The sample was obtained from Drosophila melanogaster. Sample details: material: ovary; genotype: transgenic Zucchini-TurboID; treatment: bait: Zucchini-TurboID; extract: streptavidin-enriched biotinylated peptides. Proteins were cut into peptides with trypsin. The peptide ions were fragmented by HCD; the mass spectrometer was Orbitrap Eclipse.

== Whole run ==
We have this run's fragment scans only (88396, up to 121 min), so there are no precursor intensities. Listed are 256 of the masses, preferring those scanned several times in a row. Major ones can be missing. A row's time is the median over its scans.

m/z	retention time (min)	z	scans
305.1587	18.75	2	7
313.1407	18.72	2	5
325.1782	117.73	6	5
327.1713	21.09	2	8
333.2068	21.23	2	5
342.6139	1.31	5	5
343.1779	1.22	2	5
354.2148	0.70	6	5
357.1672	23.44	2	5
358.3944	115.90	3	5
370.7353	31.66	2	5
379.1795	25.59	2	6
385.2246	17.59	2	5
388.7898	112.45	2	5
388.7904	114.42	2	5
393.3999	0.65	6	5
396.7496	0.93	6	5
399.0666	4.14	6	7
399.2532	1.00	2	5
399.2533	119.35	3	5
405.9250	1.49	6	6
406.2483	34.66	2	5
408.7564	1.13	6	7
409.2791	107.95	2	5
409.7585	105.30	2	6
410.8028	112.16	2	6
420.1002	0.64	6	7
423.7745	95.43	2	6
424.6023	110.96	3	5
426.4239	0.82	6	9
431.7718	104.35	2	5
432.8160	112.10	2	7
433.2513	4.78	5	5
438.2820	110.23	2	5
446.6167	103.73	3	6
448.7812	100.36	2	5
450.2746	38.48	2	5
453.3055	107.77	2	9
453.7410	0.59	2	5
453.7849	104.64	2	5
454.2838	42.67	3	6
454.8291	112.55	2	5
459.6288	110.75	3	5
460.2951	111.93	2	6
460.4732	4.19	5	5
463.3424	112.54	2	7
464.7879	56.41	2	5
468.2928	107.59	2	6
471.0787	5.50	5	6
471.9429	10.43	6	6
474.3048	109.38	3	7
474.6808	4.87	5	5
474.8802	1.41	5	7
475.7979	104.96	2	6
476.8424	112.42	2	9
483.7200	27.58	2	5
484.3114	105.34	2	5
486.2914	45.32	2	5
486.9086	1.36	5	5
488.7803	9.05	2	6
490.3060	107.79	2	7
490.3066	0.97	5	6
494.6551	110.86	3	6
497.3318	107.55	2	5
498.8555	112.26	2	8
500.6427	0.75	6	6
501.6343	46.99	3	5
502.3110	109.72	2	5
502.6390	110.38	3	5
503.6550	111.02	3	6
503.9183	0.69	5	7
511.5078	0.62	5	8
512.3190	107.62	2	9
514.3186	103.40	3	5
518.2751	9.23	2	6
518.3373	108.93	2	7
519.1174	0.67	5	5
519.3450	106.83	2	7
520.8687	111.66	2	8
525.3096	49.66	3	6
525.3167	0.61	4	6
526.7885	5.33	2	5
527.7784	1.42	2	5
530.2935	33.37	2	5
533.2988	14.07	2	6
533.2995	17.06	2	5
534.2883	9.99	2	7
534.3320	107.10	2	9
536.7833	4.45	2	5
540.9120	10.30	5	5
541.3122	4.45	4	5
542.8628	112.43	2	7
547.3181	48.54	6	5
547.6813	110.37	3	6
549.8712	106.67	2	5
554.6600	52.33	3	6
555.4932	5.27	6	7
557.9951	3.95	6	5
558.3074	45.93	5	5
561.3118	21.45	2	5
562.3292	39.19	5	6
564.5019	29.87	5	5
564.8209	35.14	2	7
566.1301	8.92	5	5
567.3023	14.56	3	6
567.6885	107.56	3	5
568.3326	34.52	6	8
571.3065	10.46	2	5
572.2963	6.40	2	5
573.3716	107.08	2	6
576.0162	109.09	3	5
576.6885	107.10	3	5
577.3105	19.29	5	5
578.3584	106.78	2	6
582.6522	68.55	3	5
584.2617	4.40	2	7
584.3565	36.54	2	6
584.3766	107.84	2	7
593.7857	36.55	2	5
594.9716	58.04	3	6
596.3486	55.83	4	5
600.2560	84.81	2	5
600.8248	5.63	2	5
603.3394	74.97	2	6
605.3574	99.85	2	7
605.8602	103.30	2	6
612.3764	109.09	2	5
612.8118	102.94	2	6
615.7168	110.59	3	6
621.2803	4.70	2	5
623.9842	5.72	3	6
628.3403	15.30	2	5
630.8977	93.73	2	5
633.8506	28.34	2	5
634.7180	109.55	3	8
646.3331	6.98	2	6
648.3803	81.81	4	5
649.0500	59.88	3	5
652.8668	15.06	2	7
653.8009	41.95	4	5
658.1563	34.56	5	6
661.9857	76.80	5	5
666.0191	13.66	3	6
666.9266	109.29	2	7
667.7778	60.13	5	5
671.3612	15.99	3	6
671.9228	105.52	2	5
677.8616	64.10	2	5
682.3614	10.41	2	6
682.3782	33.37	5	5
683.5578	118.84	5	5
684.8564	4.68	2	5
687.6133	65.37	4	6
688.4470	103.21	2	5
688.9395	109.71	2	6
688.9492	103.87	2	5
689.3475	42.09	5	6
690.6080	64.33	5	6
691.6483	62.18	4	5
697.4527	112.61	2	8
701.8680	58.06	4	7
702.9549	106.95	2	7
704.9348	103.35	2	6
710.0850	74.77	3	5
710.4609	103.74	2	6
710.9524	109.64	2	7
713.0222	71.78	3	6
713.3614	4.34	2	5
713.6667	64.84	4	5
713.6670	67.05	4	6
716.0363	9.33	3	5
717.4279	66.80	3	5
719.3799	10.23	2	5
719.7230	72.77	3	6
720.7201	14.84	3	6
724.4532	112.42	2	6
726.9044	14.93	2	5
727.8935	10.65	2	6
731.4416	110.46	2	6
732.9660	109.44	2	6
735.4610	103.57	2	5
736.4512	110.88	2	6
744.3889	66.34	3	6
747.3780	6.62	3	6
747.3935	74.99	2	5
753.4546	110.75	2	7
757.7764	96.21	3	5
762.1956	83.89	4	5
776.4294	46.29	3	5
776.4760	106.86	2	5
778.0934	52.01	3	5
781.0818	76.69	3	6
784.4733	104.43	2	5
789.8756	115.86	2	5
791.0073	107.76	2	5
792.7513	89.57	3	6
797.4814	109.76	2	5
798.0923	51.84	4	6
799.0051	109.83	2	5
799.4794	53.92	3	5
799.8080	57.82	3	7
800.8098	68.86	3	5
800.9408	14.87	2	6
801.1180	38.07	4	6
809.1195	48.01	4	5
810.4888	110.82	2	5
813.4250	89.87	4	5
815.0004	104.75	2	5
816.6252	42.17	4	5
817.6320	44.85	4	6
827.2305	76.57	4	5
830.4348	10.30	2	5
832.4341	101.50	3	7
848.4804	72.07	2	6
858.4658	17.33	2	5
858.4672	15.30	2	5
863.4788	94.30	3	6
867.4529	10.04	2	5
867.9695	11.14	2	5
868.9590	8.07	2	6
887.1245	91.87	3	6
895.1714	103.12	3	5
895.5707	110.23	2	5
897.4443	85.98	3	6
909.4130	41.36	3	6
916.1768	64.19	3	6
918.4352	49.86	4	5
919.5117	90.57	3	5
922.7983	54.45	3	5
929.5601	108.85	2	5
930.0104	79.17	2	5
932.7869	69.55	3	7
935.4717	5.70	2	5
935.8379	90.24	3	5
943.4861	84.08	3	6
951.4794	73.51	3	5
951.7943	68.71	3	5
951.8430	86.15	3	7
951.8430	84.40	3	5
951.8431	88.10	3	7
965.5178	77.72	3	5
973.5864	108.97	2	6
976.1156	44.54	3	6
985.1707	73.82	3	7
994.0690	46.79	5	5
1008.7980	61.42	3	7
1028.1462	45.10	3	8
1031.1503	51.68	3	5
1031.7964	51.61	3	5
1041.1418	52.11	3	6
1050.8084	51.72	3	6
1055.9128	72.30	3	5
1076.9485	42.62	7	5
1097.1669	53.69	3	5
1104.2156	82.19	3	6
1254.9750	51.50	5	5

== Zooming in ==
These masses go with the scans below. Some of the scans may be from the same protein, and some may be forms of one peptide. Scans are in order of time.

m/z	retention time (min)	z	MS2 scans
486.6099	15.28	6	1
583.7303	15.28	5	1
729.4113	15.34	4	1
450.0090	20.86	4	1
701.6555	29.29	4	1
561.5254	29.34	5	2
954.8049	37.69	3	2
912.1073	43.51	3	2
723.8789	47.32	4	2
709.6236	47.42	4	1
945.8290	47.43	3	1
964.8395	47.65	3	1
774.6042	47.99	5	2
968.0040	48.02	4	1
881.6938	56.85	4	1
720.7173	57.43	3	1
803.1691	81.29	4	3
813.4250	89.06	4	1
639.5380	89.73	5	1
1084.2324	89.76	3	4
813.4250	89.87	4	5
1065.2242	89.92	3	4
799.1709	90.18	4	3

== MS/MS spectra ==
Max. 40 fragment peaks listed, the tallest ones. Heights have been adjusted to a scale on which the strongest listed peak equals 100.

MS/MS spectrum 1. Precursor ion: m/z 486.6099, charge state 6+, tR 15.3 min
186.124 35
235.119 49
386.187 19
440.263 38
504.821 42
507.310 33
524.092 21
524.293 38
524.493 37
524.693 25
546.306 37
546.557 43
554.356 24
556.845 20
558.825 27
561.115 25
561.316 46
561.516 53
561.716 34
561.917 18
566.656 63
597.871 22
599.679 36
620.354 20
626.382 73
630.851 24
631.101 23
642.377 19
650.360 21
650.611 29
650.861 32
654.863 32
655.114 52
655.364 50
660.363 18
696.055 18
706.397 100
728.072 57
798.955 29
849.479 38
Rank 1: IGKPHTVPC(+57.02)KVTGKC(+57.02)GSVSVRLIPAPR
Match confidence: 90%
Source protein: Small ribosomal subunit protein uS5 (RpS2, P31009)
Peak assignments:
ion	m/z
GK internal	186.124
PH internal	235.119
PC(+57.02)K internal	386.187
y4	440.263
y9^2+	504.821
y10^2+	554.356
y16^3+	566.656
y11^2+	597.871
y17^3+	599.679
y12^2+	626.382
y18^3+	642.377
b12-18^2+	650.861
y13^2+	706.397
y20^3+	728.072
y15^2+	798.955
y16^2+	849.479

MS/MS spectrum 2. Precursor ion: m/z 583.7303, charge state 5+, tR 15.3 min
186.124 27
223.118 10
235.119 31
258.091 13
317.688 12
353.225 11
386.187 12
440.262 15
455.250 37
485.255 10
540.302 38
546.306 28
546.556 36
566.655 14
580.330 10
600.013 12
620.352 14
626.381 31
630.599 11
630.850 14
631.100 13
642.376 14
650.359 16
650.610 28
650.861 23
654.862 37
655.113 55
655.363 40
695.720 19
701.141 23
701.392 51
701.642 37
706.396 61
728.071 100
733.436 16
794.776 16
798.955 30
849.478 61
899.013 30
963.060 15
Same neutral mass as scan 1, in a different charge state and at about the same time. Shared peaks include scan 1's y4, y12^2+, y13^2+, y15^2+, y16^2+, y16^3+, y18^3+ and y20^3+.
Rank 1: IGKPHTVPC(+57.02)KVTGKC(+57.02)GSVSVRLIPAPR
Match confidence: 90%
Source protein: Small ribosomal subunit protein uS5 (RpS2, P31009)
Peak assignments:
ion	m/z
GK internal	186.124
PH internal	235.119
PC(+57.02) internal	258.091
b6^2+	317.688
PC(+57.02)K internal	386.187
y4	440.262
VPC(+57.02)K internal	485.255
y16^3+	566.655
parent-17^5+	580.330
y12^2+	626.381
y18^3+	642.376
b12-18^2+	650.861
y19^3+	695.720
y13^2+	706.396
y20^3+	728.071
b7	733.436
y22^3+	794.776
y15^2+	798.955
y16^2+	849.478
y17^2+	899.013
y18^2+	963.060

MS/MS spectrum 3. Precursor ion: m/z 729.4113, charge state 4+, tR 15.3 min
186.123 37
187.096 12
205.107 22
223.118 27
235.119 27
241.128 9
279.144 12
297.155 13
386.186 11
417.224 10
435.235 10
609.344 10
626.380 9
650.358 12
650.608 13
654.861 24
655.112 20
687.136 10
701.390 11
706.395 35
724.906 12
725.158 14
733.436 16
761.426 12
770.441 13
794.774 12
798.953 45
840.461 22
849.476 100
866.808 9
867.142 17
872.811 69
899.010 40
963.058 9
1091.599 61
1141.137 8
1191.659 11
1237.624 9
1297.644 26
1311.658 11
The same neutral mass as scan 1, in a different charge state and at about the same time. Shared peaks include that scan's y12^2+, y13^2+, y15^2+ and y16^2+.
Rank 1: IGKPHTVPC(+57.02)KVTGKC(+57.02)GSVSVRLIPAPR
Match confidence: 90%
Source protein: Small ribosomal subunit protein uS5 (RpS2, P31009)
Peak assignments:
ion	m/z
GK internal	186.123
PH internal	235.119
PC(+57.02)K internal	386.186
PHTV internal	435.235
b11^2+	609.344
y12^2+	626.380
y24^4+	654.861
y24^4+ iso1	655.112
y13^2+	706.395
parent-18^4+	724.906
parent-17^4+	725.158
b7	733.436
y14^2+	770.441
y22^3+	794.774
y15^2+	798.953
y23^3+	840.461
y16^2+	849.476
y24^3+	872.811
y17^2+	899.010
y18^2+	963.058
y20^2+	1091.599
y21^2+	1141.137
y22^2+	1191.659

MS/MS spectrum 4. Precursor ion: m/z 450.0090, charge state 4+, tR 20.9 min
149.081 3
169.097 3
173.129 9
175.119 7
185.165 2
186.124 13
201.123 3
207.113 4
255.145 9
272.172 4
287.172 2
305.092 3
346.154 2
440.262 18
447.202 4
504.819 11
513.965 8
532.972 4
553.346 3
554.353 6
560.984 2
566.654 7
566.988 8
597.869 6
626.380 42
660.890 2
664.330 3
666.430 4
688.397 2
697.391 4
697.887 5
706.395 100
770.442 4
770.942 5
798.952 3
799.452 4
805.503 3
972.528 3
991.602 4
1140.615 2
Compared with scan 2, the neutral mass is about 1117.61 Da lighter. Shared peaks include that scan's y4, y12^2+, y13^2+, y15^2+ and y16^3+.
Rank 1: VTGKC(+57.02)GSVSVRLIPAPR
Match confidence: 99%
Source protein: Small ribosomal subunit protein uS5 (RpS2, P31009)
Peak assignments:
ion	m/z
PA internal	169.097
a2	173.129
y1	175.119
GK internal	186.124
b2	201.123
y2-17	255.145
y2	272.172
TGK internal	287.172
C(+57.02)GS internal	305.092
GKC(+57.02) internal	346.154
y4	440.262
TGKC(+57.02) internal	447.202
y9^2+	504.819
y14^3+	513.965
y15^3+	532.972
y5	553.346
y10^2+	554.353
y16^3+	566.654
y16^3+ iso1	566.988
y11^2+	597.869
y12^2+	626.380
y6	666.430
y13-18^2+	697.391
y13-17^2+	697.887
y13^2+	706.395
y14^2+	770.442
y14^2+ iso1	770.942
y15^2+	798.952
y15^2+ iso1	799.452
y7-17	805.503
y9-17	991.602

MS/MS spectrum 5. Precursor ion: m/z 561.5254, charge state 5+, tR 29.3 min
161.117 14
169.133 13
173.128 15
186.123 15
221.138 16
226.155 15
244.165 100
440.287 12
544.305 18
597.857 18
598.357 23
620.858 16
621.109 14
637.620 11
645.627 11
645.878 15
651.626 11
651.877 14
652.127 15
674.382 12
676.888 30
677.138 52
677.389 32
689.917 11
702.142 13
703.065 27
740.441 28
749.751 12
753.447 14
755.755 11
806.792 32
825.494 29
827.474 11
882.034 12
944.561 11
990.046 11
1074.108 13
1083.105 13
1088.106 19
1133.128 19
Rank 1: VTGKC(+57.02)GSVSVRLIPAPRGTGIVSAPVPK
Match confidence: 60%
Source protein: Small ribosomal subunit protein uS5 (RpS2, P31009), if the peptide is right
Peak assignments:
ion	m/z
a2	173.128
y2-18	226.155
y2	244.165
y4	440.287
y6	598.357
b21^3+	703.065
y23^3+	753.447
y24^3+	806.792

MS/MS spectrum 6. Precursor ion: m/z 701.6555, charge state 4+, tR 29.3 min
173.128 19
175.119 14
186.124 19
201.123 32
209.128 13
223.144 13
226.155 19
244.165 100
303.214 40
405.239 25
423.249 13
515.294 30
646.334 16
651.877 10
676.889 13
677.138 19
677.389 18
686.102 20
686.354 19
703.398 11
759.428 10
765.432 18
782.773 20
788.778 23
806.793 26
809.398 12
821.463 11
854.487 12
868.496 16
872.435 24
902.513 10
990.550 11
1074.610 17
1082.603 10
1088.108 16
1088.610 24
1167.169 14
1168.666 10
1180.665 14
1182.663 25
Rank 1: none found

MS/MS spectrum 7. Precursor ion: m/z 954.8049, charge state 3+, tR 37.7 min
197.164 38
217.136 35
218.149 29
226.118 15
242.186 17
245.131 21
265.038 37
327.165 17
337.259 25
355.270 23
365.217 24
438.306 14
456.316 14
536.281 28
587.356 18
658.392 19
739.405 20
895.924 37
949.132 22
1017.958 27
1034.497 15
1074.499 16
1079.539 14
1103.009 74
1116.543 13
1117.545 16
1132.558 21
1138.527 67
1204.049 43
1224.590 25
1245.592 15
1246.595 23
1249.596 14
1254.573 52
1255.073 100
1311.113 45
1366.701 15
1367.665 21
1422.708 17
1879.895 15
Rank 1: KLLTMAGIEDC(+57.02)YTSARGSTGTLGNFAK
Match confidence: 99%
Source protein: Small ribosomal subunit protein uS5 (RpS2, P31009)
Peak assignments:
ion	m/z
y2	218.149
b2	242.186
b3-18	337.259
b3	355.270
y3	365.217
b4-18	438.306
b4	456.316
y5	536.281
b5	587.356
b6	658.392
y17^2+	895.924
parent-17^3+	949.132
y19^2+	1017.958
y20^2+	1074.499
y21^2+	1103.009
y22^2+	1138.527
y23^2+	1204.049
b24^2+	1249.596
y24^2+	1254.573
y24^2+ iso1	1255.073
y25^2+	1311.113
y14	1366.701
y26^2+	1367.665

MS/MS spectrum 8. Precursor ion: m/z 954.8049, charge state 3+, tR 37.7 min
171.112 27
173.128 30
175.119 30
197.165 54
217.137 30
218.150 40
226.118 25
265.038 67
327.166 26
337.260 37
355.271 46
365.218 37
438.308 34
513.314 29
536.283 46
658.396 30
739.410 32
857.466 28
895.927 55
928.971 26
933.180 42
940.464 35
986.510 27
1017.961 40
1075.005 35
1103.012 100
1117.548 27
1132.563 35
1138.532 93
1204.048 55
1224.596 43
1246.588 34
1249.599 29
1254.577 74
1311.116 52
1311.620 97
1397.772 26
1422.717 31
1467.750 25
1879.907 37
Same precursor as scan 7 and at about the same time. Shared peaks include scan 7's y5, y17^2+, y19^2+, y21^2+, y22^2+, y23^2+, y24^2+ and y25^2+.
Rank 1: KLLTMAGIEDC(+57.02)YTSARGSTGTLGNFAK
Match confidence: 90%
Source protein: Small ribosomal subunit protein uS5 (RpS2, P31009)
Peak assignments:
ion	m/z
GI internal	171.112
y2	218.150
b3-18	337.260
b3	355.271
y3	365.218
b4-18	438.308
y5	536.283
b6	658.396
y17^2+	895.927
y19^2+	1017.961
y21^2+	1103.012
y22^2+	1138.532
y23^2+	1204.048
b24^2+	1249.599
y24^2+	1254.577
y25^2+	1311.116
y25^2+ iso1	1311.620
y15	1467.750

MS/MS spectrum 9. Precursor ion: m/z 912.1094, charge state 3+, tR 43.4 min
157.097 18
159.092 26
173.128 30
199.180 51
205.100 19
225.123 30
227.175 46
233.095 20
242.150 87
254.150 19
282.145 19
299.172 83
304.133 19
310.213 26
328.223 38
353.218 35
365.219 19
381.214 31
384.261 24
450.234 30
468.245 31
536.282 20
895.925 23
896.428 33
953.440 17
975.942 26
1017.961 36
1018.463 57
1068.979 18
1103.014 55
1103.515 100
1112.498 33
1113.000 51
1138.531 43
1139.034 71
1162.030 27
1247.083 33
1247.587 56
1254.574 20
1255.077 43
Relative to scan 7, the neutral mass is about 128.09 Da lighter. The peaks in common include that scan's y3, y5, y17^2+, y19^2+, y21^2+, y22^2+ and y24^2+. Moved by the same mass: scan 7's b4 to 328.223 (b3 here).
Rank 1: LLTMAGIEDC(+57.02)YTSARGSTGTLGNFAK
Match confidence: 90%
Source protein: Small ribosomal subunit protein uS5 (RpS2, P31009)
Peak assignments:
ion	m/z
a2	199.180
b2	227.175
AGI internal	242.150
TMA internal	304.133
b3-18	310.213
b3	328.223
y3	365.219
y5	536.282
y17^2+	895.925
y17^2+ iso1	896.428
y18^2+	953.440
y19^2+	1017.961
y19^2+ iso1	1018.463
y21^2+	1103.014
y21^2+ iso1	1103.515
y22^2+	1138.531
y22^2+ iso1	1139.034
y24^2+	1254.574
y24^2+ iso1	1255.077

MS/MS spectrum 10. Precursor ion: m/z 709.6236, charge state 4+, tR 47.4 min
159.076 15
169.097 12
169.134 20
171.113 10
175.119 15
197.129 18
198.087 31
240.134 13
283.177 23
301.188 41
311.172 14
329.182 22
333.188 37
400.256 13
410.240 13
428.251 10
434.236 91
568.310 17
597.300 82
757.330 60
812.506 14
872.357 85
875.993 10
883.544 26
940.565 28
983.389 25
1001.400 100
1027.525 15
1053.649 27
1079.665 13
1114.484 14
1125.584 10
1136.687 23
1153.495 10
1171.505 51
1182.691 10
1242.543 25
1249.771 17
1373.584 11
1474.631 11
Rank 1: GTGIVSAPVPKKLLTMAGIEDC(+57.02)YTSAR
Match confidence: 99%
Source protein: Small ribosomal subunit protein uS5 (RpS2, P31009)
Peak assignments:
ion	m/z
b2	159.076
AP internal	169.097
PV-28 internal	169.134
GI internal	171.113
y1	175.119
PV internal	197.129
b3-18	198.087
a4	301.188
b4-18	311.172
b4	329.182
y3	333.188
a5	400.256
b5-18	410.240
b5	428.251
y4	434.236
b7-18	568.310
y5	597.300
y6	757.330
y7	872.357
y8-18	983.389
y8	1001.400
y18^2+	1027.525
y9	1114.484
y20^2+	1125.584
y10-18	1153.495
y10	1171.505
y11	1242.543
y12	1373.584
y13	1474.631

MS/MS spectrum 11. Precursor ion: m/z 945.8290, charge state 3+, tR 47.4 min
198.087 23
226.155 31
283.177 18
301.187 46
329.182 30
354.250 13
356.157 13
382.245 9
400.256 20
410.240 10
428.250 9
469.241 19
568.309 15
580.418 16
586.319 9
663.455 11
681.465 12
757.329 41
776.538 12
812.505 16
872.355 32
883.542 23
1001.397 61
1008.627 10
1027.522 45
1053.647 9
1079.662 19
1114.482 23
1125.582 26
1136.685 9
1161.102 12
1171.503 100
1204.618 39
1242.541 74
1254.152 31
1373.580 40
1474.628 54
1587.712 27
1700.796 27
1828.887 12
The same neutral mass as scan 10, at another charge and at about the same time. Recurring here: scan 10's y8, y9, y10, y11, y12, y13, y18^2+ and y20^2+.
Rank 1: GTGIVSAPVPKKLLTMAGIEDC(+57.02)YTSAR
Match confidence: 99%
Source protein: Small ribosomal subunit protein uS5 (RpS2, P31009)
Peak assignments:
ion	m/z
b3-18	198.087
PK internal	226.155
a4	301.187
b4	329.182
PKK internal	354.250
a5	400.256
b5-18	410.240
b5	428.250
b7-18	568.309
PKKLL internal	580.418
b7	586.319
PVPKKL internal	663.455
PKKLLT internal	681.465
y6	757.329
y7	872.355
y8	1001.397
y18^2+	1027.522
y9	1114.482
y20^2+	1125.582
y21^2+	1161.102
y10	1171.503
y22^2+	1204.618
y11	1242.541
y23^2+	1254.152
y12	1373.580
y13	1474.628
y14	1587.712
y15	1700.796
y16	1828.887

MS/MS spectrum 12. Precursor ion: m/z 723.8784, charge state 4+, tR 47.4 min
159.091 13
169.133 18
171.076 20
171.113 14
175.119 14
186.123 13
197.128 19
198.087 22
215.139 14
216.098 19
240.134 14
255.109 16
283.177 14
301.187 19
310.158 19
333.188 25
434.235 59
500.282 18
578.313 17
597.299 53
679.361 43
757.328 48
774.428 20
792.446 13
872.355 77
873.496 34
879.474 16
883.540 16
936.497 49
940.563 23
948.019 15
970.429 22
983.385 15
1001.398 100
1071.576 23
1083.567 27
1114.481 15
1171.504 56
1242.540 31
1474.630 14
Against scan 10, the neutral mass is about 57.02 Da heavier. Recurring here: scan 10's y5, y6, y7, y8, y9, y10, y11 and y13. Moved by the same mass: scan 10's b2 to 216.098.
Rank 1: (+57.02)-GTGIVSAPVPKKLLTMAGIEDC(+57.02)YTSAR
Match confidence: 60%
Source protein: Small ribosomal subunit protein uS5 (RpS2, P31009), if the peptide is right
Peak assignments:
ion	m/z
PV-28 internal	169.133
GI internal	171.113
y1	175.119
PV internal	197.128
b2-18	198.087
LT internal	215.139
b2	216.098
b3-18	255.109
y3	333.188
y4	434.235
y5	597.299
y6	757.328
y7	872.355
y8-18	983.385
y8	1001.398
y9	1114.481
y10	1171.504
y11	1242.540
y13	1474.630

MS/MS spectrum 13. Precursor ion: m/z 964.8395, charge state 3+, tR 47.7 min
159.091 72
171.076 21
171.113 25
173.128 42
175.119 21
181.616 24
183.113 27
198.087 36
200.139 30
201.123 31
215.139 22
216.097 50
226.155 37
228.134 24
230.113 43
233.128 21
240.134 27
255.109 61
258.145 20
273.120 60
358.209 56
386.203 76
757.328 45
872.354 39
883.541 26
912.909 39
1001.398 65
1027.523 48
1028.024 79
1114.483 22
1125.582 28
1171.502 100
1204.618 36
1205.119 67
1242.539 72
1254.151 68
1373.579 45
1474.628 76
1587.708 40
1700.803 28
Compared with scan 10, this peptide measures about 57.03 Da heavier. Shared peaks include scan 10's y8, y9, y10, y11, y12, y13, y18^2+ and y20^2+. Shifted by that mass: scan 10's b4 to 386.203.
Rank 1: (+57.02)-GTGIVSAPVPKKLLTMAGIEDC(+57.02)YTSAR
Match confidence: 75%
Source protein: Small ribosomal subunit protein uS5 (RpS2, P31009), if the peptide is right
Peak assignments:
ion	m/z
GI internal	171.113
y1	175.119
b2-18	198.087
LT internal	215.139
b2	216.097
PK internal	226.155
VSA-18 internal	240.134
b3-18	255.109
VSA internal	258.145
b3	273.120
a4	358.209
b4	386.203
y6	757.328
y7	872.354
y8	1001.398
y18^2+	1027.523
y18^2+ iso1	1028.024
y9	1114.483
y20^2+	1125.582
y10	1171.502
y22^2+	1204.618
y22^2+ iso1	1205.119
y11	1242.539
y23^2+	1254.151
y12	1373.579
y13	1474.628
y14	1587.708
y15	1700.803

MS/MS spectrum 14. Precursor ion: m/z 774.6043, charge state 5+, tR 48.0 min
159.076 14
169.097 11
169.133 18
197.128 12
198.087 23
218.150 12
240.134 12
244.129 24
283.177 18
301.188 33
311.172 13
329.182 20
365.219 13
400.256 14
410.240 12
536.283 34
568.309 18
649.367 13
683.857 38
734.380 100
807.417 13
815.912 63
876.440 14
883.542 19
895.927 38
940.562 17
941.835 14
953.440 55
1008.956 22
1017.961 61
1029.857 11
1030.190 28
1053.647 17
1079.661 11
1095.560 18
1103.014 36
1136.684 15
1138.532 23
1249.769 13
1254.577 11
Compared with scan 7, this peptide measures about 1006.59 Da heavier. Recurring here: scan 7's y2, y3, y5, y17^2+, y19^2+, y21^2+, y22^2+ and y24^2+.
Rank 1: GTGIVSAPVPKKLLTMAGIEDC(+57.02)YTSARGSTGTLGNFAK
Match confidence: 90%
Source protein: Small ribosomal subunit protein uS5 (RpS2, P31009)
Peak assignments:
ion	m/z
b2	159.076
AP internal	169.097
PV-28 internal	169.133
PV internal	197.128
b3-18	198.087
y2	218.150
y4^2+	240.134
a4	301.188
b4-18	311.172
b4	329.182
y3	365.219
b5-18	410.240
y5	536.283
b7-18	568.309
y6	649.367
y14^2+	683.857
y15^2+	734.380
y16^2+	815.912
y17^2+	895.927
y18^2+	953.440
y19-18^2+	1008.956
y19^2+	1017.961
y29^3+	1029.857
y29^3+ iso1	1030.190
y21^2+	1103.014
y22^2+	1138.532
y24^2+	1254.577

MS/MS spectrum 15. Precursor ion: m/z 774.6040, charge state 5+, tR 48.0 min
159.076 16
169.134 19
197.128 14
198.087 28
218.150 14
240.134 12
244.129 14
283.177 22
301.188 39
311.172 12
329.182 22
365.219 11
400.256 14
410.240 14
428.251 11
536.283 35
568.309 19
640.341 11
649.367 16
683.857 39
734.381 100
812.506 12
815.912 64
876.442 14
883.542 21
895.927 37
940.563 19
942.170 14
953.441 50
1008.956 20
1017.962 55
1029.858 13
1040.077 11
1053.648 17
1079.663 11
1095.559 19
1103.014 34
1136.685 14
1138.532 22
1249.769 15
The same precursor as scan 14 and at about the same time. The peaks in common include that scan's y15^2+, y16^2+, y17^2+, y18^2+, y19^2+, y21^2+, y22^2+ and y29^3+.
Rank 1: GTGIVSAPVPKKLLTMAGIEDC(+57.02)YTSARGSTGTLGNFAK
Match confidence: 90%
Source protein: Small ribosomal subunit protein uS5 (RpS2, P31009)
Peak assignments:
ion	m/z
b2	159.076
PV-28 internal	169.134
PV internal	197.128
b3-18	198.087
y2	218.150
y4^2+	240.134
a4	301.188
b4-18	311.172
b4	329.182
y3	365.219
a5	400.256
b5-18	410.240
b5	428.251
y5	536.283
b7-18	568.309
y13^2+	640.341
y6	649.367
y14^2+	683.857
y15^2+	734.381
y16^2+	815.912
y17^2+	895.927
y18^2+	953.441
y19-18^2+	1008.956
y19^2+	1017.962
y29^3+	1029.858
b21^2+	1040.077
y21^2+	1103.014
y22^2+	1138.532

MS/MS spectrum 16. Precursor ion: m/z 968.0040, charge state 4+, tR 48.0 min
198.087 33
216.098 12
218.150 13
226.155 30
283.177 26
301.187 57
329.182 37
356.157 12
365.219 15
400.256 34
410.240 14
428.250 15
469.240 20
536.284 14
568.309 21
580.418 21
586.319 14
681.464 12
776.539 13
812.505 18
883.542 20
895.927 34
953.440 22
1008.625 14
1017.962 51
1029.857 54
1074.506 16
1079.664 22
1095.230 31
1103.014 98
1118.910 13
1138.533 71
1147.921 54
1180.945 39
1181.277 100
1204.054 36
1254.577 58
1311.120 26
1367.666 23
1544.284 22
The same neutral mass as scan 14, in a different charge state and at about the same time. Shared peaks include scan 14's y5, y17^2+, y18^2+, y19^2+, y21^2+, y22^2+, y24^2+ and y29^3+.
Rank 1: GTGIVSAPVPKKLLTMAGIEDC(+57.02)YTSARGSTGTLGNFAK
Match confidence: 99%
Source protein: Small ribosomal subunit protein uS5 (RpS2, P31009)
Peak assignments:
ion	m/z
b3-18	198.087
b3	216.098
y2	218.150
PK internal	226.155
a4	301.187
b4	329.182
y3	365.219
a5	400.256
b5-18	410.240
b5	428.250
y5	536.284
b7-18	568.309
PKKLL internal	580.418
b7	586.319
PKKLLT internal	681.464
y17^2+	895.927
y18^2+	953.440
y19^2+	1017.962
y29^3+	1029.857
y20^2+	1074.506
y31^3+	1095.230
y21^2+	1103.014
y32^3+	1118.910
y22^2+	1138.533
y33^3+	1147.921
y34^3+	1180.945
y34^3+ iso1	1181.277
y23^2+	1204.054
y24^2+	1254.577
y25^2+	1311.120
y26^2+	1367.666
y29^2+	1544.284

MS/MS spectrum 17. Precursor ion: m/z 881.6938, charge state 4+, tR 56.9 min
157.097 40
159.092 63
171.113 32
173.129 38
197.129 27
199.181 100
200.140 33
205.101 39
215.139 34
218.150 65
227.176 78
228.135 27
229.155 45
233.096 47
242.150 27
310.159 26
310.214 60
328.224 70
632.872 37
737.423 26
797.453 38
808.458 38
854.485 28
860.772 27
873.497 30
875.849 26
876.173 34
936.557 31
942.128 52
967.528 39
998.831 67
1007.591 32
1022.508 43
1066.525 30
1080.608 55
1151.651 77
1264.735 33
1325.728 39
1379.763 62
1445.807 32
Against scan 9, this peptide measures about 789.44 Da heavier. Shared peaks include scan 9's b2 and b3. Shifted by that mass: scan 9's y5 to 1325.728 (y13 here).
Rank 1: LLTMAGIEDC(+57.02)YTSARGSTGTLGNFAKATYAAIAK
Match confidence: 90%
Source protein: Small ribosomal subunit protein uS5 (RpS2, P31009)
Peak assignments:
ion	m/z
GI internal	171.113
LT-18 internal	197.129
a2	199.181
y2-18	200.140
TM-28 internal	205.101
LT internal	215.139
y2	218.150
b2	227.176
TM internal	233.096
AGI internal	242.150
b3-18	310.214
b3	328.224
y7	737.423
y8	808.458
y25^3+	860.772
y9	936.557
y27^3+	942.128
y29^3+	998.831
y10	1007.591
y30^3+	1022.508
y13	1325.728

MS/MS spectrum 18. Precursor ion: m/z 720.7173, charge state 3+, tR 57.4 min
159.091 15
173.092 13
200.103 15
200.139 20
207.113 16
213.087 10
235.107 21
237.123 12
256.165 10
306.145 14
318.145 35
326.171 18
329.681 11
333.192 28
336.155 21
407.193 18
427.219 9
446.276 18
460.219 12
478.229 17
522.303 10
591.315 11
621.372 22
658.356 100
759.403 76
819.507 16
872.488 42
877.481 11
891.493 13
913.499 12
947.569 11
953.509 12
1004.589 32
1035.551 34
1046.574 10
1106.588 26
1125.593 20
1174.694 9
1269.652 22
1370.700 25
Rank 1: ATYAAIAKTYAYLTPDLWK
Match confidence: 99%
Source protein: Small ribosomal subunit protein uS5 (RpS2, P31009)
Peak assignments:
ion	m/z
immonium W	159.091
b2	173.092
AK internal	200.139
YA-28 internal	207.113
PD internal	213.087
YA internal	235.107
AAI internal	256.165
YAA internal	306.145
b3-18	318.145
PDL internal	326.171
y5^2+	329.681
y2	333.192
b3	336.155
b4	407.193
LTPD internal	427.219
y3	446.276
b5-18	460.219
b5	478.229
b6	591.315
y5	658.356
y6	759.403
y7	872.488
y15^2+	877.481
b9	891.493
y8	1035.551
y9	1106.588
b11	1125.593
y10	1269.652
y11	1370.700

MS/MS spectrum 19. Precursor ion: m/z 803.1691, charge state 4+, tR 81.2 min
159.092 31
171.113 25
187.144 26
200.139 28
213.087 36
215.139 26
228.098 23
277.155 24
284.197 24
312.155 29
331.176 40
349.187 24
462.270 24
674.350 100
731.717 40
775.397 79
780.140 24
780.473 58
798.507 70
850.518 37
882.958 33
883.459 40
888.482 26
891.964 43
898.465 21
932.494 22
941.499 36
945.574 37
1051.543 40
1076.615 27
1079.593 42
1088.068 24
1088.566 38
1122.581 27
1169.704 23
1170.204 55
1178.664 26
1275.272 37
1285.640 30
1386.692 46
Rank 1: GSTGTLGNFAKATYAAIAKTYAYLTPDLW(+15.99)K
Match confidence: 40%
Source protein: Small ribosomal subunit protein uS5 (RpS2, P31009), if the peptide is right
Peak assignments:
ion	m/z
immonium W	159.092
b3-18	228.098
y2-18	331.176
y2	349.187
y3	462.270
y5	674.350
y6	775.397
y7	888.482
y24^3+	898.465
y8	1051.543
y19^2+	1088.566
y9	1122.581
y10	1285.640
y11	1386.692

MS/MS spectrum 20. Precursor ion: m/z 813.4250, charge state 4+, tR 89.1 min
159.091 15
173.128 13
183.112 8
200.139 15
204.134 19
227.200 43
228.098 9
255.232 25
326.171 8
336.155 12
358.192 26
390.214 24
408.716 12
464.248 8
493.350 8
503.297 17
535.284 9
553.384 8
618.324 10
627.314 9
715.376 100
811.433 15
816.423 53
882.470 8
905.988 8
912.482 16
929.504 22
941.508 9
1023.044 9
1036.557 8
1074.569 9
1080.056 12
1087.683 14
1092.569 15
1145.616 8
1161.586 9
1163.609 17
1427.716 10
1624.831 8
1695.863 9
Rank 1: unknown

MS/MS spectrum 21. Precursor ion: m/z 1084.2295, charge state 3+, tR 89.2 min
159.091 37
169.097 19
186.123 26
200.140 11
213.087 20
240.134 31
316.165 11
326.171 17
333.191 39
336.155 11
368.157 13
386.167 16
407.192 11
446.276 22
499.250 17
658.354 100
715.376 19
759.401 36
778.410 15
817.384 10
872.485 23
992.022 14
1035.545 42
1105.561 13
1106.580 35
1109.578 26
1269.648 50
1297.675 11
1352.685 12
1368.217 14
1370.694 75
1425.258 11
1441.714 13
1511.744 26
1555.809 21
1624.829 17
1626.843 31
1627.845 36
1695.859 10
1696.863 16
Rank 1: GSTGTLGNFAKATYAAIAK(+57.02)TYAYLTPDLWK
Match confidence: 40%
Source protein: Small ribosomal subunit protein uS5 (RpS2, P31009), if the peptide is right
Peak assignments:
ion	m/z
immonium W	159.091
AK internal	200.140
PD internal	213.087
y2-17	316.165
PDL internal	326.171
y2	333.191
ATY internal	336.155
b5-18	386.167
ATYA internal	407.192
y3	446.276
b6-18	499.250
y5	658.354
y6	759.401
y12^2+	778.410
b9-18	817.384
y7	872.485
y8	1035.545
b12	1105.561
y9	1106.580
y10	1269.648
y11-18	1352.685
y11	1370.694
b16	1511.744
y12	1555.809
b17	1624.829
y13	1626.843
y13 iso1	1627.845
b18	1695.859
b18 iso1	1696.863

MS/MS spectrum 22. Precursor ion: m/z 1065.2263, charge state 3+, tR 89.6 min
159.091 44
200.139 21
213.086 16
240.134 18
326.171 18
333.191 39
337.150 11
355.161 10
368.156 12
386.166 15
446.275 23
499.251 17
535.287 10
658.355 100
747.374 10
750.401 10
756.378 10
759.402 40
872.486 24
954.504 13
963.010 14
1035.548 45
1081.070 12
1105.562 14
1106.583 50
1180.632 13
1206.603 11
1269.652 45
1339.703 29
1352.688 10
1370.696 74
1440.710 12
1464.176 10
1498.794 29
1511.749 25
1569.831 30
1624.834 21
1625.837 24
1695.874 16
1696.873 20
Against scan 18, the neutral mass is about 1033.53 Da heavier. Shared peaks include that scan's y3, y5, y6, y7, y8, y9, y10 and y11. Shifted by that mass: scan 18's b2 to 1206.603 (b13 here), b4 to 1440.710 (b15 here), b5 to 1511.749 (b16 here), b6 to 1624.834 (b17 here).
Rank 1: GSTGTLGNFAKATYAAIAKTYAYLTPDLWK
Match confidence: 99%
Source protein: Small ribosomal subunit protein uS5 (RpS2, P31009)
Peak assignments:
ion	m/z
immonium W	159.091
AK internal	200.139
PD internal	213.086
PDL internal	326.171
y2	333.191
b5-18	386.166
y3	446.275
b6-18	499.251
y5	658.355
b16-18^2+	747.374
b16^2+	756.378
y6	759.402
y7	872.486
b20-17^2+	954.504
b20^2+	963.010
y8	1035.548
b12	1105.562
y9	1106.583
b13	1206.603
y10	1269.652
y11-18	1352.688
y11	1370.696
b15	1440.710
y12	1498.794
b16	1511.749
y13	1569.831
b17	1624.834
b17 iso1	1625.837
b18	1695.874
b18 iso1	1696.873

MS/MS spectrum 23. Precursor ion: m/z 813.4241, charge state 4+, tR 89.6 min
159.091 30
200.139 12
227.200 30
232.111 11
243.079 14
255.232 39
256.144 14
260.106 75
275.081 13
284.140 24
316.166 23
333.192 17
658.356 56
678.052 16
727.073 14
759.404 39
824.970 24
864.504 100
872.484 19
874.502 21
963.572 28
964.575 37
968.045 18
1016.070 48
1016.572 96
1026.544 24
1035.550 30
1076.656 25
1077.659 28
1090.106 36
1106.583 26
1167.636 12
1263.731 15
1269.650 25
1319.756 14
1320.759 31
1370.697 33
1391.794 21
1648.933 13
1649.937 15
Rank 1: (+57.02)-GSTGTLGNFAKATYAAIAKTYAYLTPDLWK
Match confidence: 25%
Lower-ranked matches: GSTGTLGNFAK(+57.02)ATYAAIAKTYAYLTPDLWK (prob. 5%); GSTGTLGNFAKATYAAIAK(+57.02)TYAYLTPDLWK (prob. 5%)
The doubt is over which residue is modified.
Source protein: Small ribosomal subunit protein uS5 (RpS2, P31009), if the peptide is right
Peak assignments for the leading candidate:
ion	m/z
immonium W	159.091
y2-17	316.166
y2	333.192
y5	658.356
y6	759.404
y7	872.484
y8	1035.550
y9	1106.583
y10	1269.650
y11	1370.697

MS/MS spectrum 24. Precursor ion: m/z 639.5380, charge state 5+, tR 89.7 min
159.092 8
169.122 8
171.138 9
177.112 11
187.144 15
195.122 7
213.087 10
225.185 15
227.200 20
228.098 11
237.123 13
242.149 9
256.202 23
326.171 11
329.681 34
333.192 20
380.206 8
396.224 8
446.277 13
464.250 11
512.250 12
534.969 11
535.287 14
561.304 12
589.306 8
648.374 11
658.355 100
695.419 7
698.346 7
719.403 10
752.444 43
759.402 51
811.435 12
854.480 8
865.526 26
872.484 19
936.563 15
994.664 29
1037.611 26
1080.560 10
Same neutral mass as scan 22, in a different charge state and at about the same time. The peaks in common include that scan's y2, y3, y5, y6 and y7.
Rank 1: GSTGTLGNFAKATYAAIAKTYAYLTPDLWK
Match confidence: 60%
Source protein: Small ribosomal subunit protein uS5 (RpS2, P31009), if the peptide is right
Peak assignments:
ion	m/z
immonium W	159.092
PD internal	213.087
b3-18	228.098
PDL internal	326.171
y5^2+	329.681
y2	333.192
y6^2+	380.206
y3	446.277
KATY internal	464.250
PDLW internal	512.250
y4	561.304
y5	658.355
y6	759.402
y7-18	854.480
y7	872.484
y19^2+	1080.560

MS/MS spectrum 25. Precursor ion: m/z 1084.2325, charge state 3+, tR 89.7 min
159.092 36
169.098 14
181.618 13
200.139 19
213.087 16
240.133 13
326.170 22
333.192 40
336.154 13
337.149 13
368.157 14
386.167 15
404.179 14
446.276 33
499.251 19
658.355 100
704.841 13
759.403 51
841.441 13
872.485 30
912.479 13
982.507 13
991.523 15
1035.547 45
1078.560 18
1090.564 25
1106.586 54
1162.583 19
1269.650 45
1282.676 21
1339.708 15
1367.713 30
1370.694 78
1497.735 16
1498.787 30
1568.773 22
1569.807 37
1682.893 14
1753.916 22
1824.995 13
Against scan 22, this peptide measures about 57.02 Da heavier. The peaks in common include that scan's y6, y7, y8, y9, y10, y11, y12 and y13. Shifted by that mass, divided by the ion's charge: scan 22's b12 to 1162.583, b15 to 1497.735, b16 to 1568.773, b20^2+ to 991.523.
Rank 1: GSTGTLGNFAK(+57.02)ATYAAIAKTYAYLTPDLWK
Match confidence: 65%
Source protein: Small ribosomal subunit protein uS5 (RpS2, P31009), if the peptide is right
Peak assignments:
ion	m/z
immonium W	159.092
AK internal	200.139
PD internal	213.087
PDL internal	326.170
y2	333.192
ATY internal	336.154
b5-18	386.167
b5	404.179
y3	446.276
b6-18	499.251
y5	658.355
b14-18^2+	704.841
y6	759.403
b17^2+	841.441
y7	872.485
b20-18^2+	982.507
b20^2+	991.523
y8	1035.547
parent-17^3+	1078.560
y9	1106.586
b12	1162.583
y10	1269.650
y24^2+	1367.713
y11	1370.694
b15	1497.735
y12	1498.787
b16	1568.773
y13	1569.807
y14	1682.893
y16	1824.995

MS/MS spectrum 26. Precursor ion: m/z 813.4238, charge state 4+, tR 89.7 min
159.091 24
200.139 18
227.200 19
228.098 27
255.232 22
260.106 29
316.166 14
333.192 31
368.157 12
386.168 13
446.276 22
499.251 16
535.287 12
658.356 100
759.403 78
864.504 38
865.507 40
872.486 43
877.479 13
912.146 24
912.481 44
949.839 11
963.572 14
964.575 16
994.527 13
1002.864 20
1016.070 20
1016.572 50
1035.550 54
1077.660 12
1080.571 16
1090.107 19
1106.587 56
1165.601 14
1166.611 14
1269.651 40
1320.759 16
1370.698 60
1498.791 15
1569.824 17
Compared with scan 22, this peptide measures about 57.01 Da heavier. Shared peaks include that scan's y6, y7, y8, y9, y10, y11, y12 and y13.
Rank 1: GSTGTLGNFAK(+57.02)ATYAAIAKTYAYLTPDLWK
Match confidence: 70%
Source protein: Small ribosomal subunit protein uS5 (RpS2, P31009), if the peptide is right
Peak assignments:
ion	m/z
immonium W	159.091
AK internal	200.139
b3-18	228.098
y2-17	316.166
y2	333.192
b5-18	386.168
y3	446.276
b6-18	499.251
y5	658.356
y6	759.403
y7	872.486
y15^2+	877.479
y24^3+	912.146
y24^3+ iso1	912.481
y25^3+	949.839
y17^2+	994.527
y8	1035.550
y19^2+	1080.571
y9	1106.587
y10	1269.651
y11	1370.698
y12	1498.791
y13	1569.824

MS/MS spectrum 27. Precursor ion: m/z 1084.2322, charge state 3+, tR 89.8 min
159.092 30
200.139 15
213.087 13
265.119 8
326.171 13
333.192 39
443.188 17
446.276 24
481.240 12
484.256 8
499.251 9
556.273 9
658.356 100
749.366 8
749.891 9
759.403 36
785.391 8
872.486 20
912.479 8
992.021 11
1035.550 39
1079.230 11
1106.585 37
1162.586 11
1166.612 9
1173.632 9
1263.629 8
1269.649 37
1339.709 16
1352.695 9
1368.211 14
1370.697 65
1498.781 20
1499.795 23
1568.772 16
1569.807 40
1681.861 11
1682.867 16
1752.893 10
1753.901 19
Rank 1: unknown

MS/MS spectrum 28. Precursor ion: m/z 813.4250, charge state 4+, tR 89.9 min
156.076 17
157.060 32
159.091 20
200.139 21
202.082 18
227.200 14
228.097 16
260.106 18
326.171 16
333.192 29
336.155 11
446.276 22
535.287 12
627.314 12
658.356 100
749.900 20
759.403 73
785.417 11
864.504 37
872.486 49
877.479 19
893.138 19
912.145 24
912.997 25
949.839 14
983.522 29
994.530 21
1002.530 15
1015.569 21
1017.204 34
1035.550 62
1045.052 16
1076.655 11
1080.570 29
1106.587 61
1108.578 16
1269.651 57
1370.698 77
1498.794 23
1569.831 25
Rank 1: GSTGTLGNFAK(+57.02)ATYAAIAKTYAYLTPDLWK
Match confidence: 30%
Lower-ranked matches: (+57.02)-GSTGTLGNFAKATYAAIAKTYAYLTPDLWK (prob. 15%)
The doubt is over which residue is modified.
Source protein: Small ribosomal subunit protein uS5 (RpS2, P31009), if the peptide is right
Peak assignments for the leading candidate:
ion	m/z
immonium W	159.091
AK internal	200.139
b3-18	228.097
PDL internal	326.171
y2	333.192
ATY internal	336.155
y3	446.276
y5	658.356
y12^2+	749.900
y6	759.403
y13^2+	785.417
y7	872.486
y15^2+	877.479
y23^3+	893.138
y24^3+	912.145
y16^2+	912.997
y25^3+	949.839
y26^3+	983.522
y17^2+	994.530
y27^3+	1002.530
y8	1035.550
y18^2+	1045.052
y19^2+	1080.570
y9	1106.587
b22^2+	1108.578
y10	1269.651
y11	1370.698
y12	1498.794
y13	1569.831

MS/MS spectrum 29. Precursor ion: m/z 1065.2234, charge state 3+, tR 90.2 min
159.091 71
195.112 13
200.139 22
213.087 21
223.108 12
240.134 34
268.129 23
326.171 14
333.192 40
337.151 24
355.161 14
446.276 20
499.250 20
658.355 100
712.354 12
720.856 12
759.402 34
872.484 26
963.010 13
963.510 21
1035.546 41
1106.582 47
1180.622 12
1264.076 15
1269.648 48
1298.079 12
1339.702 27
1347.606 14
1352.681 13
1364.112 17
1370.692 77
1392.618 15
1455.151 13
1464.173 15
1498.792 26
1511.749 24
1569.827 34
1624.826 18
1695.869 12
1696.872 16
The same precursor as scan 22. The peaks in common include that scan's y6, y7, y8, y9, y10, y11, y12 and y13.
Rank 1: GSTGTLGNFAKATYAAIAKTYAYLTPDLWK
Match confidence: 90%
Source protein: Small ribosomal subunit protein uS5 (RpS2, P31009)
Peak assignments:
ion	m/z
immonium W	159.091
AK internal	200.139
PD internal	213.087
PDL internal	326.171
y2	333.192
y3	446.276
b6-18	499.250
y5	658.355
b15^2+	720.856
y6	759.402
y7	872.484
b20^2+	963.010
b20^2+ iso1	963.510
y8	1035.546
y9	1106.582
y10	1269.648
y11-18	1352.681
y11	1370.692
y12	1498.792
b16	1511.749
y13	1569.827
b17	1624.826
b18	1695.869
b18 iso1	1696.872

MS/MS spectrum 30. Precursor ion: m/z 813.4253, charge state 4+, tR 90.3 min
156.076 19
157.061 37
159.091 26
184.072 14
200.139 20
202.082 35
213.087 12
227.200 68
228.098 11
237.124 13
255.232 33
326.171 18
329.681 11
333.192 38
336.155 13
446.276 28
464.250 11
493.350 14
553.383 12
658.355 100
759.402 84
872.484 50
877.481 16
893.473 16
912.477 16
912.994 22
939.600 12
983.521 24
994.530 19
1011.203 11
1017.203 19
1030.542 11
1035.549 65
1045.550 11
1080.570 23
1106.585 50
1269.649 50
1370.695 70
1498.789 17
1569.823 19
Relative to scan 22, this peptide measures about 57.02 Da heavier. Shared peaks include scan 22's y6, y7, y8, y9, y10, y11, y12 and y13.
Rank 1: (+57.02)-GSTGTLGNFAKATYAAIAKTYAYLTPDLWK
Match confidence: 55%
Lower-ranked matches: GSTGTLGNFAK(+57.02)ATYAAIAKTYAYLTPDLWK (prob. 5%)
The doubt is over which residue is modified.
Source protein: Small ribosomal subunit protein uS5 (RpS2, P31009), if the peptide is right
Peak assignments for the leading candidate:
ion	m/z
immonium W	159.091
b2-18	184.072
AK internal	200.139
b2	202.082
PD internal	213.087
PDL internal	326.171
y5^2+	329.681
y2	333.192
ATY internal	336.155
y3	446.276
KATY internal	464.250
y5	658.355
y6	759.402
y7	872.484
y15^2+	877.481
y16^2+	912.994
y27^3+	983.521
y17^2+	994.530
y28^3+	1017.203
y8	1035.549
y19^2+	1080.570
y9	1106.585
y10	1269.649
y11	1370.695
y12	1498.789
y13	1569.823

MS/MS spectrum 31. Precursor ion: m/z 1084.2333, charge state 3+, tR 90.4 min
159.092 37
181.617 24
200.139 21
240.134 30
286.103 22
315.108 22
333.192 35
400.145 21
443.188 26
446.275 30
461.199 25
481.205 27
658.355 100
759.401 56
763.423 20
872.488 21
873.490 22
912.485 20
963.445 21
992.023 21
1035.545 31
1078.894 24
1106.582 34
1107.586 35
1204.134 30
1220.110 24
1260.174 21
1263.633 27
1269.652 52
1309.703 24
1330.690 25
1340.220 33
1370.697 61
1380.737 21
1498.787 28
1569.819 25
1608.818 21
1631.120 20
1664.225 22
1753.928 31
Against scan 22, this peptide measures about 57.02 Da heavier. Recurring here: scan 22's y6, y7, y8, y9, y10, y11, y12 and y13. Shifted by that mass: that scan's b13 to 1263.633.
Rank 1: (+57.02)-GSTGTLGNFAKATYAAIAKTYAYLTPDLWK
Match confidence: 50%
Source protein: Small ribosomal subunit protein uS5 (RpS2, P31009), if the peptide is right
Peak assignments:
ion	m/z
immonium W	159.092
AK internal	200.139
y2	333.192
b5-18	443.188
y3	446.275
b5	461.199
y5	658.355
y6	759.401
y7	872.488
y7 iso1	873.490
b10	963.445
y8	1035.545
y9	1106.582
y9 iso1	1107.586
b13	1263.633
y10	1269.652
y24-17^2+	1330.690
y11	1370.697
y12	1498.787
y13	1569.819
y15	1753.928

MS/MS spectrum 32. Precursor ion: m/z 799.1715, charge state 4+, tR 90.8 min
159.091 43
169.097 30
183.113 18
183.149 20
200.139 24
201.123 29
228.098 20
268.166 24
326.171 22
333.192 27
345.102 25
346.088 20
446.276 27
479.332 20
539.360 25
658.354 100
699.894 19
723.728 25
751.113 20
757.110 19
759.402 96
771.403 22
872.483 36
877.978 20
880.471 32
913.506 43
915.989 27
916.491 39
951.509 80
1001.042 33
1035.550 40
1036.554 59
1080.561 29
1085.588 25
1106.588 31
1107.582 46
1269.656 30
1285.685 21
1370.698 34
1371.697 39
Same neutral mass as scan 22, in a different charge state. The peaks in common include scan 22's y3, y5, y6, y7, y8, y9, y10 and y11.
Rank 1: GSTGTLGNFAKATYAAIAKTYAYLTPDLWK
Match confidence: 90%
Source protein: Small ribosomal subunit protein uS5 (RpS2, P31009)
Peak assignments:
ion	m/z
immonium W	159.091
AK internal	200.139
b3-18	228.098
PDL internal	326.171
y2	333.192
y3	446.276
y5	658.354
y6	759.402
y7	872.483
y8	1035.550
y19^2+	1080.561
y9	1106.588
y10	1269.656
y11	1370.698
y11 iso1	1371.697

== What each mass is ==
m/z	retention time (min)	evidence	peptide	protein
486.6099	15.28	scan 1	IGKPHTVPC(+57.02)KVTGKC(+57.02)GSVSVRLIPAPR	RpS2
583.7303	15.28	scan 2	IGKPHTVPC(+57.02)KVTGKC(+57.02)GSVSVRLIPAPR	RpS2
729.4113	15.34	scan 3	IGKPHTVPC(+57.02)KVTGKC(+57.02)GSVSVRLIPAPR	RpS2
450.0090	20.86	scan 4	VTGKC(+57.02)GSVSVRLIPAPR	RpS2
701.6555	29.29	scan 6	unlabelled	-
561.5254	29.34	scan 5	VTGKC(+57.02)GSVSVRLIPAPRGTGIVSAPVPK (uncertain)	RpS2, if the peptide is right
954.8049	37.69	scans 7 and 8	KLLTMAGIEDC(+57.02)YTSARGSTGTLGNFAK	RpS2
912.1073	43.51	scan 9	LLTMAGIEDC(+57.02)YTSARGSTGTLGNFAK	RpS2
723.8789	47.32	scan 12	(+57.02)-GTGIVSAPVPKKLLTMAGIEDC(+57.02)YTSAR (uncertain)	RpS2, if the peptide is right
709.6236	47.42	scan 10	GTGIVSAPVPKKLLTMAGIEDC(+57.02)YTSAR	RpS2
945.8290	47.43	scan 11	GTGIVSAPVPKKLLTMAGIEDC(+57.02)YTSAR	RpS2
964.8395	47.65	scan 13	(+57.02)-GTGIVSAPVPKKLLTMAGIEDC(+57.02)YTSAR (uncertain)	RpS2, if the peptide is right
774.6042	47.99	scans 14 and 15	GTGIVSAPVPKKLLTMAGIEDC(+57.02)YTSARGSTGTLGNFAK	RpS2
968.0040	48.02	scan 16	GTGIVSAPVPKKLLTMAGIEDC(+57.02)YTSARGSTGTLGNFAK	RpS2
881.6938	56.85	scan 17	LLTMAGIEDC(+57.02)YTSARGSTGTLGNFAKATYAAIAK	RpS2
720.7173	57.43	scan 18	ATYAAIAKTYAYLTPDLWK	RpS2
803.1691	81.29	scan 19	GSTGTLGNFAKATYAAIAKTYAYLTPDLW(+15.99)K (only a guess)	RpS2, if the peptide is right
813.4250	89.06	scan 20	unlabelled	-
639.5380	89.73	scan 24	GSTGTLGNFAKATYAAIAKTYAYLTPDLWK (uncertain)	RpS2, if the peptide is right
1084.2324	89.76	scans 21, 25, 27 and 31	GSTGTLGNFAK(+57.02)ATYAAIAKTYAYLTPDLWK (uncertain)	RpS2, if the peptide is right
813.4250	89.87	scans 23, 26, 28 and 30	GSTGTLGNFAK(+57.02)ATYAAIAKTYAYLTPDLWK (uncertain)	RpS2, if the peptide is right
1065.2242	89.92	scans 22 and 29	GSTGTLGNFAKATYAAIAKTYAYLTPDLWK	RpS2
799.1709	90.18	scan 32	GSTGTLGNFAKATYAAIAKTYAYLTPDLWK	RpS2

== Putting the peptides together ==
- Scans 1, 2, 3, 4, 7, 8, 9, 10, 11, 14, 15, 16, 17, 18, 22, 29 and 32: 9 peptides of Small ribosomal subunit protein uS5 (RpS2, P31009). These scans cover residues 157-240 of its 267 residues. Scans 5, 12, 13, 19, 21, 23, 24, 25, 26, 28, 30 and 31 may belong here too.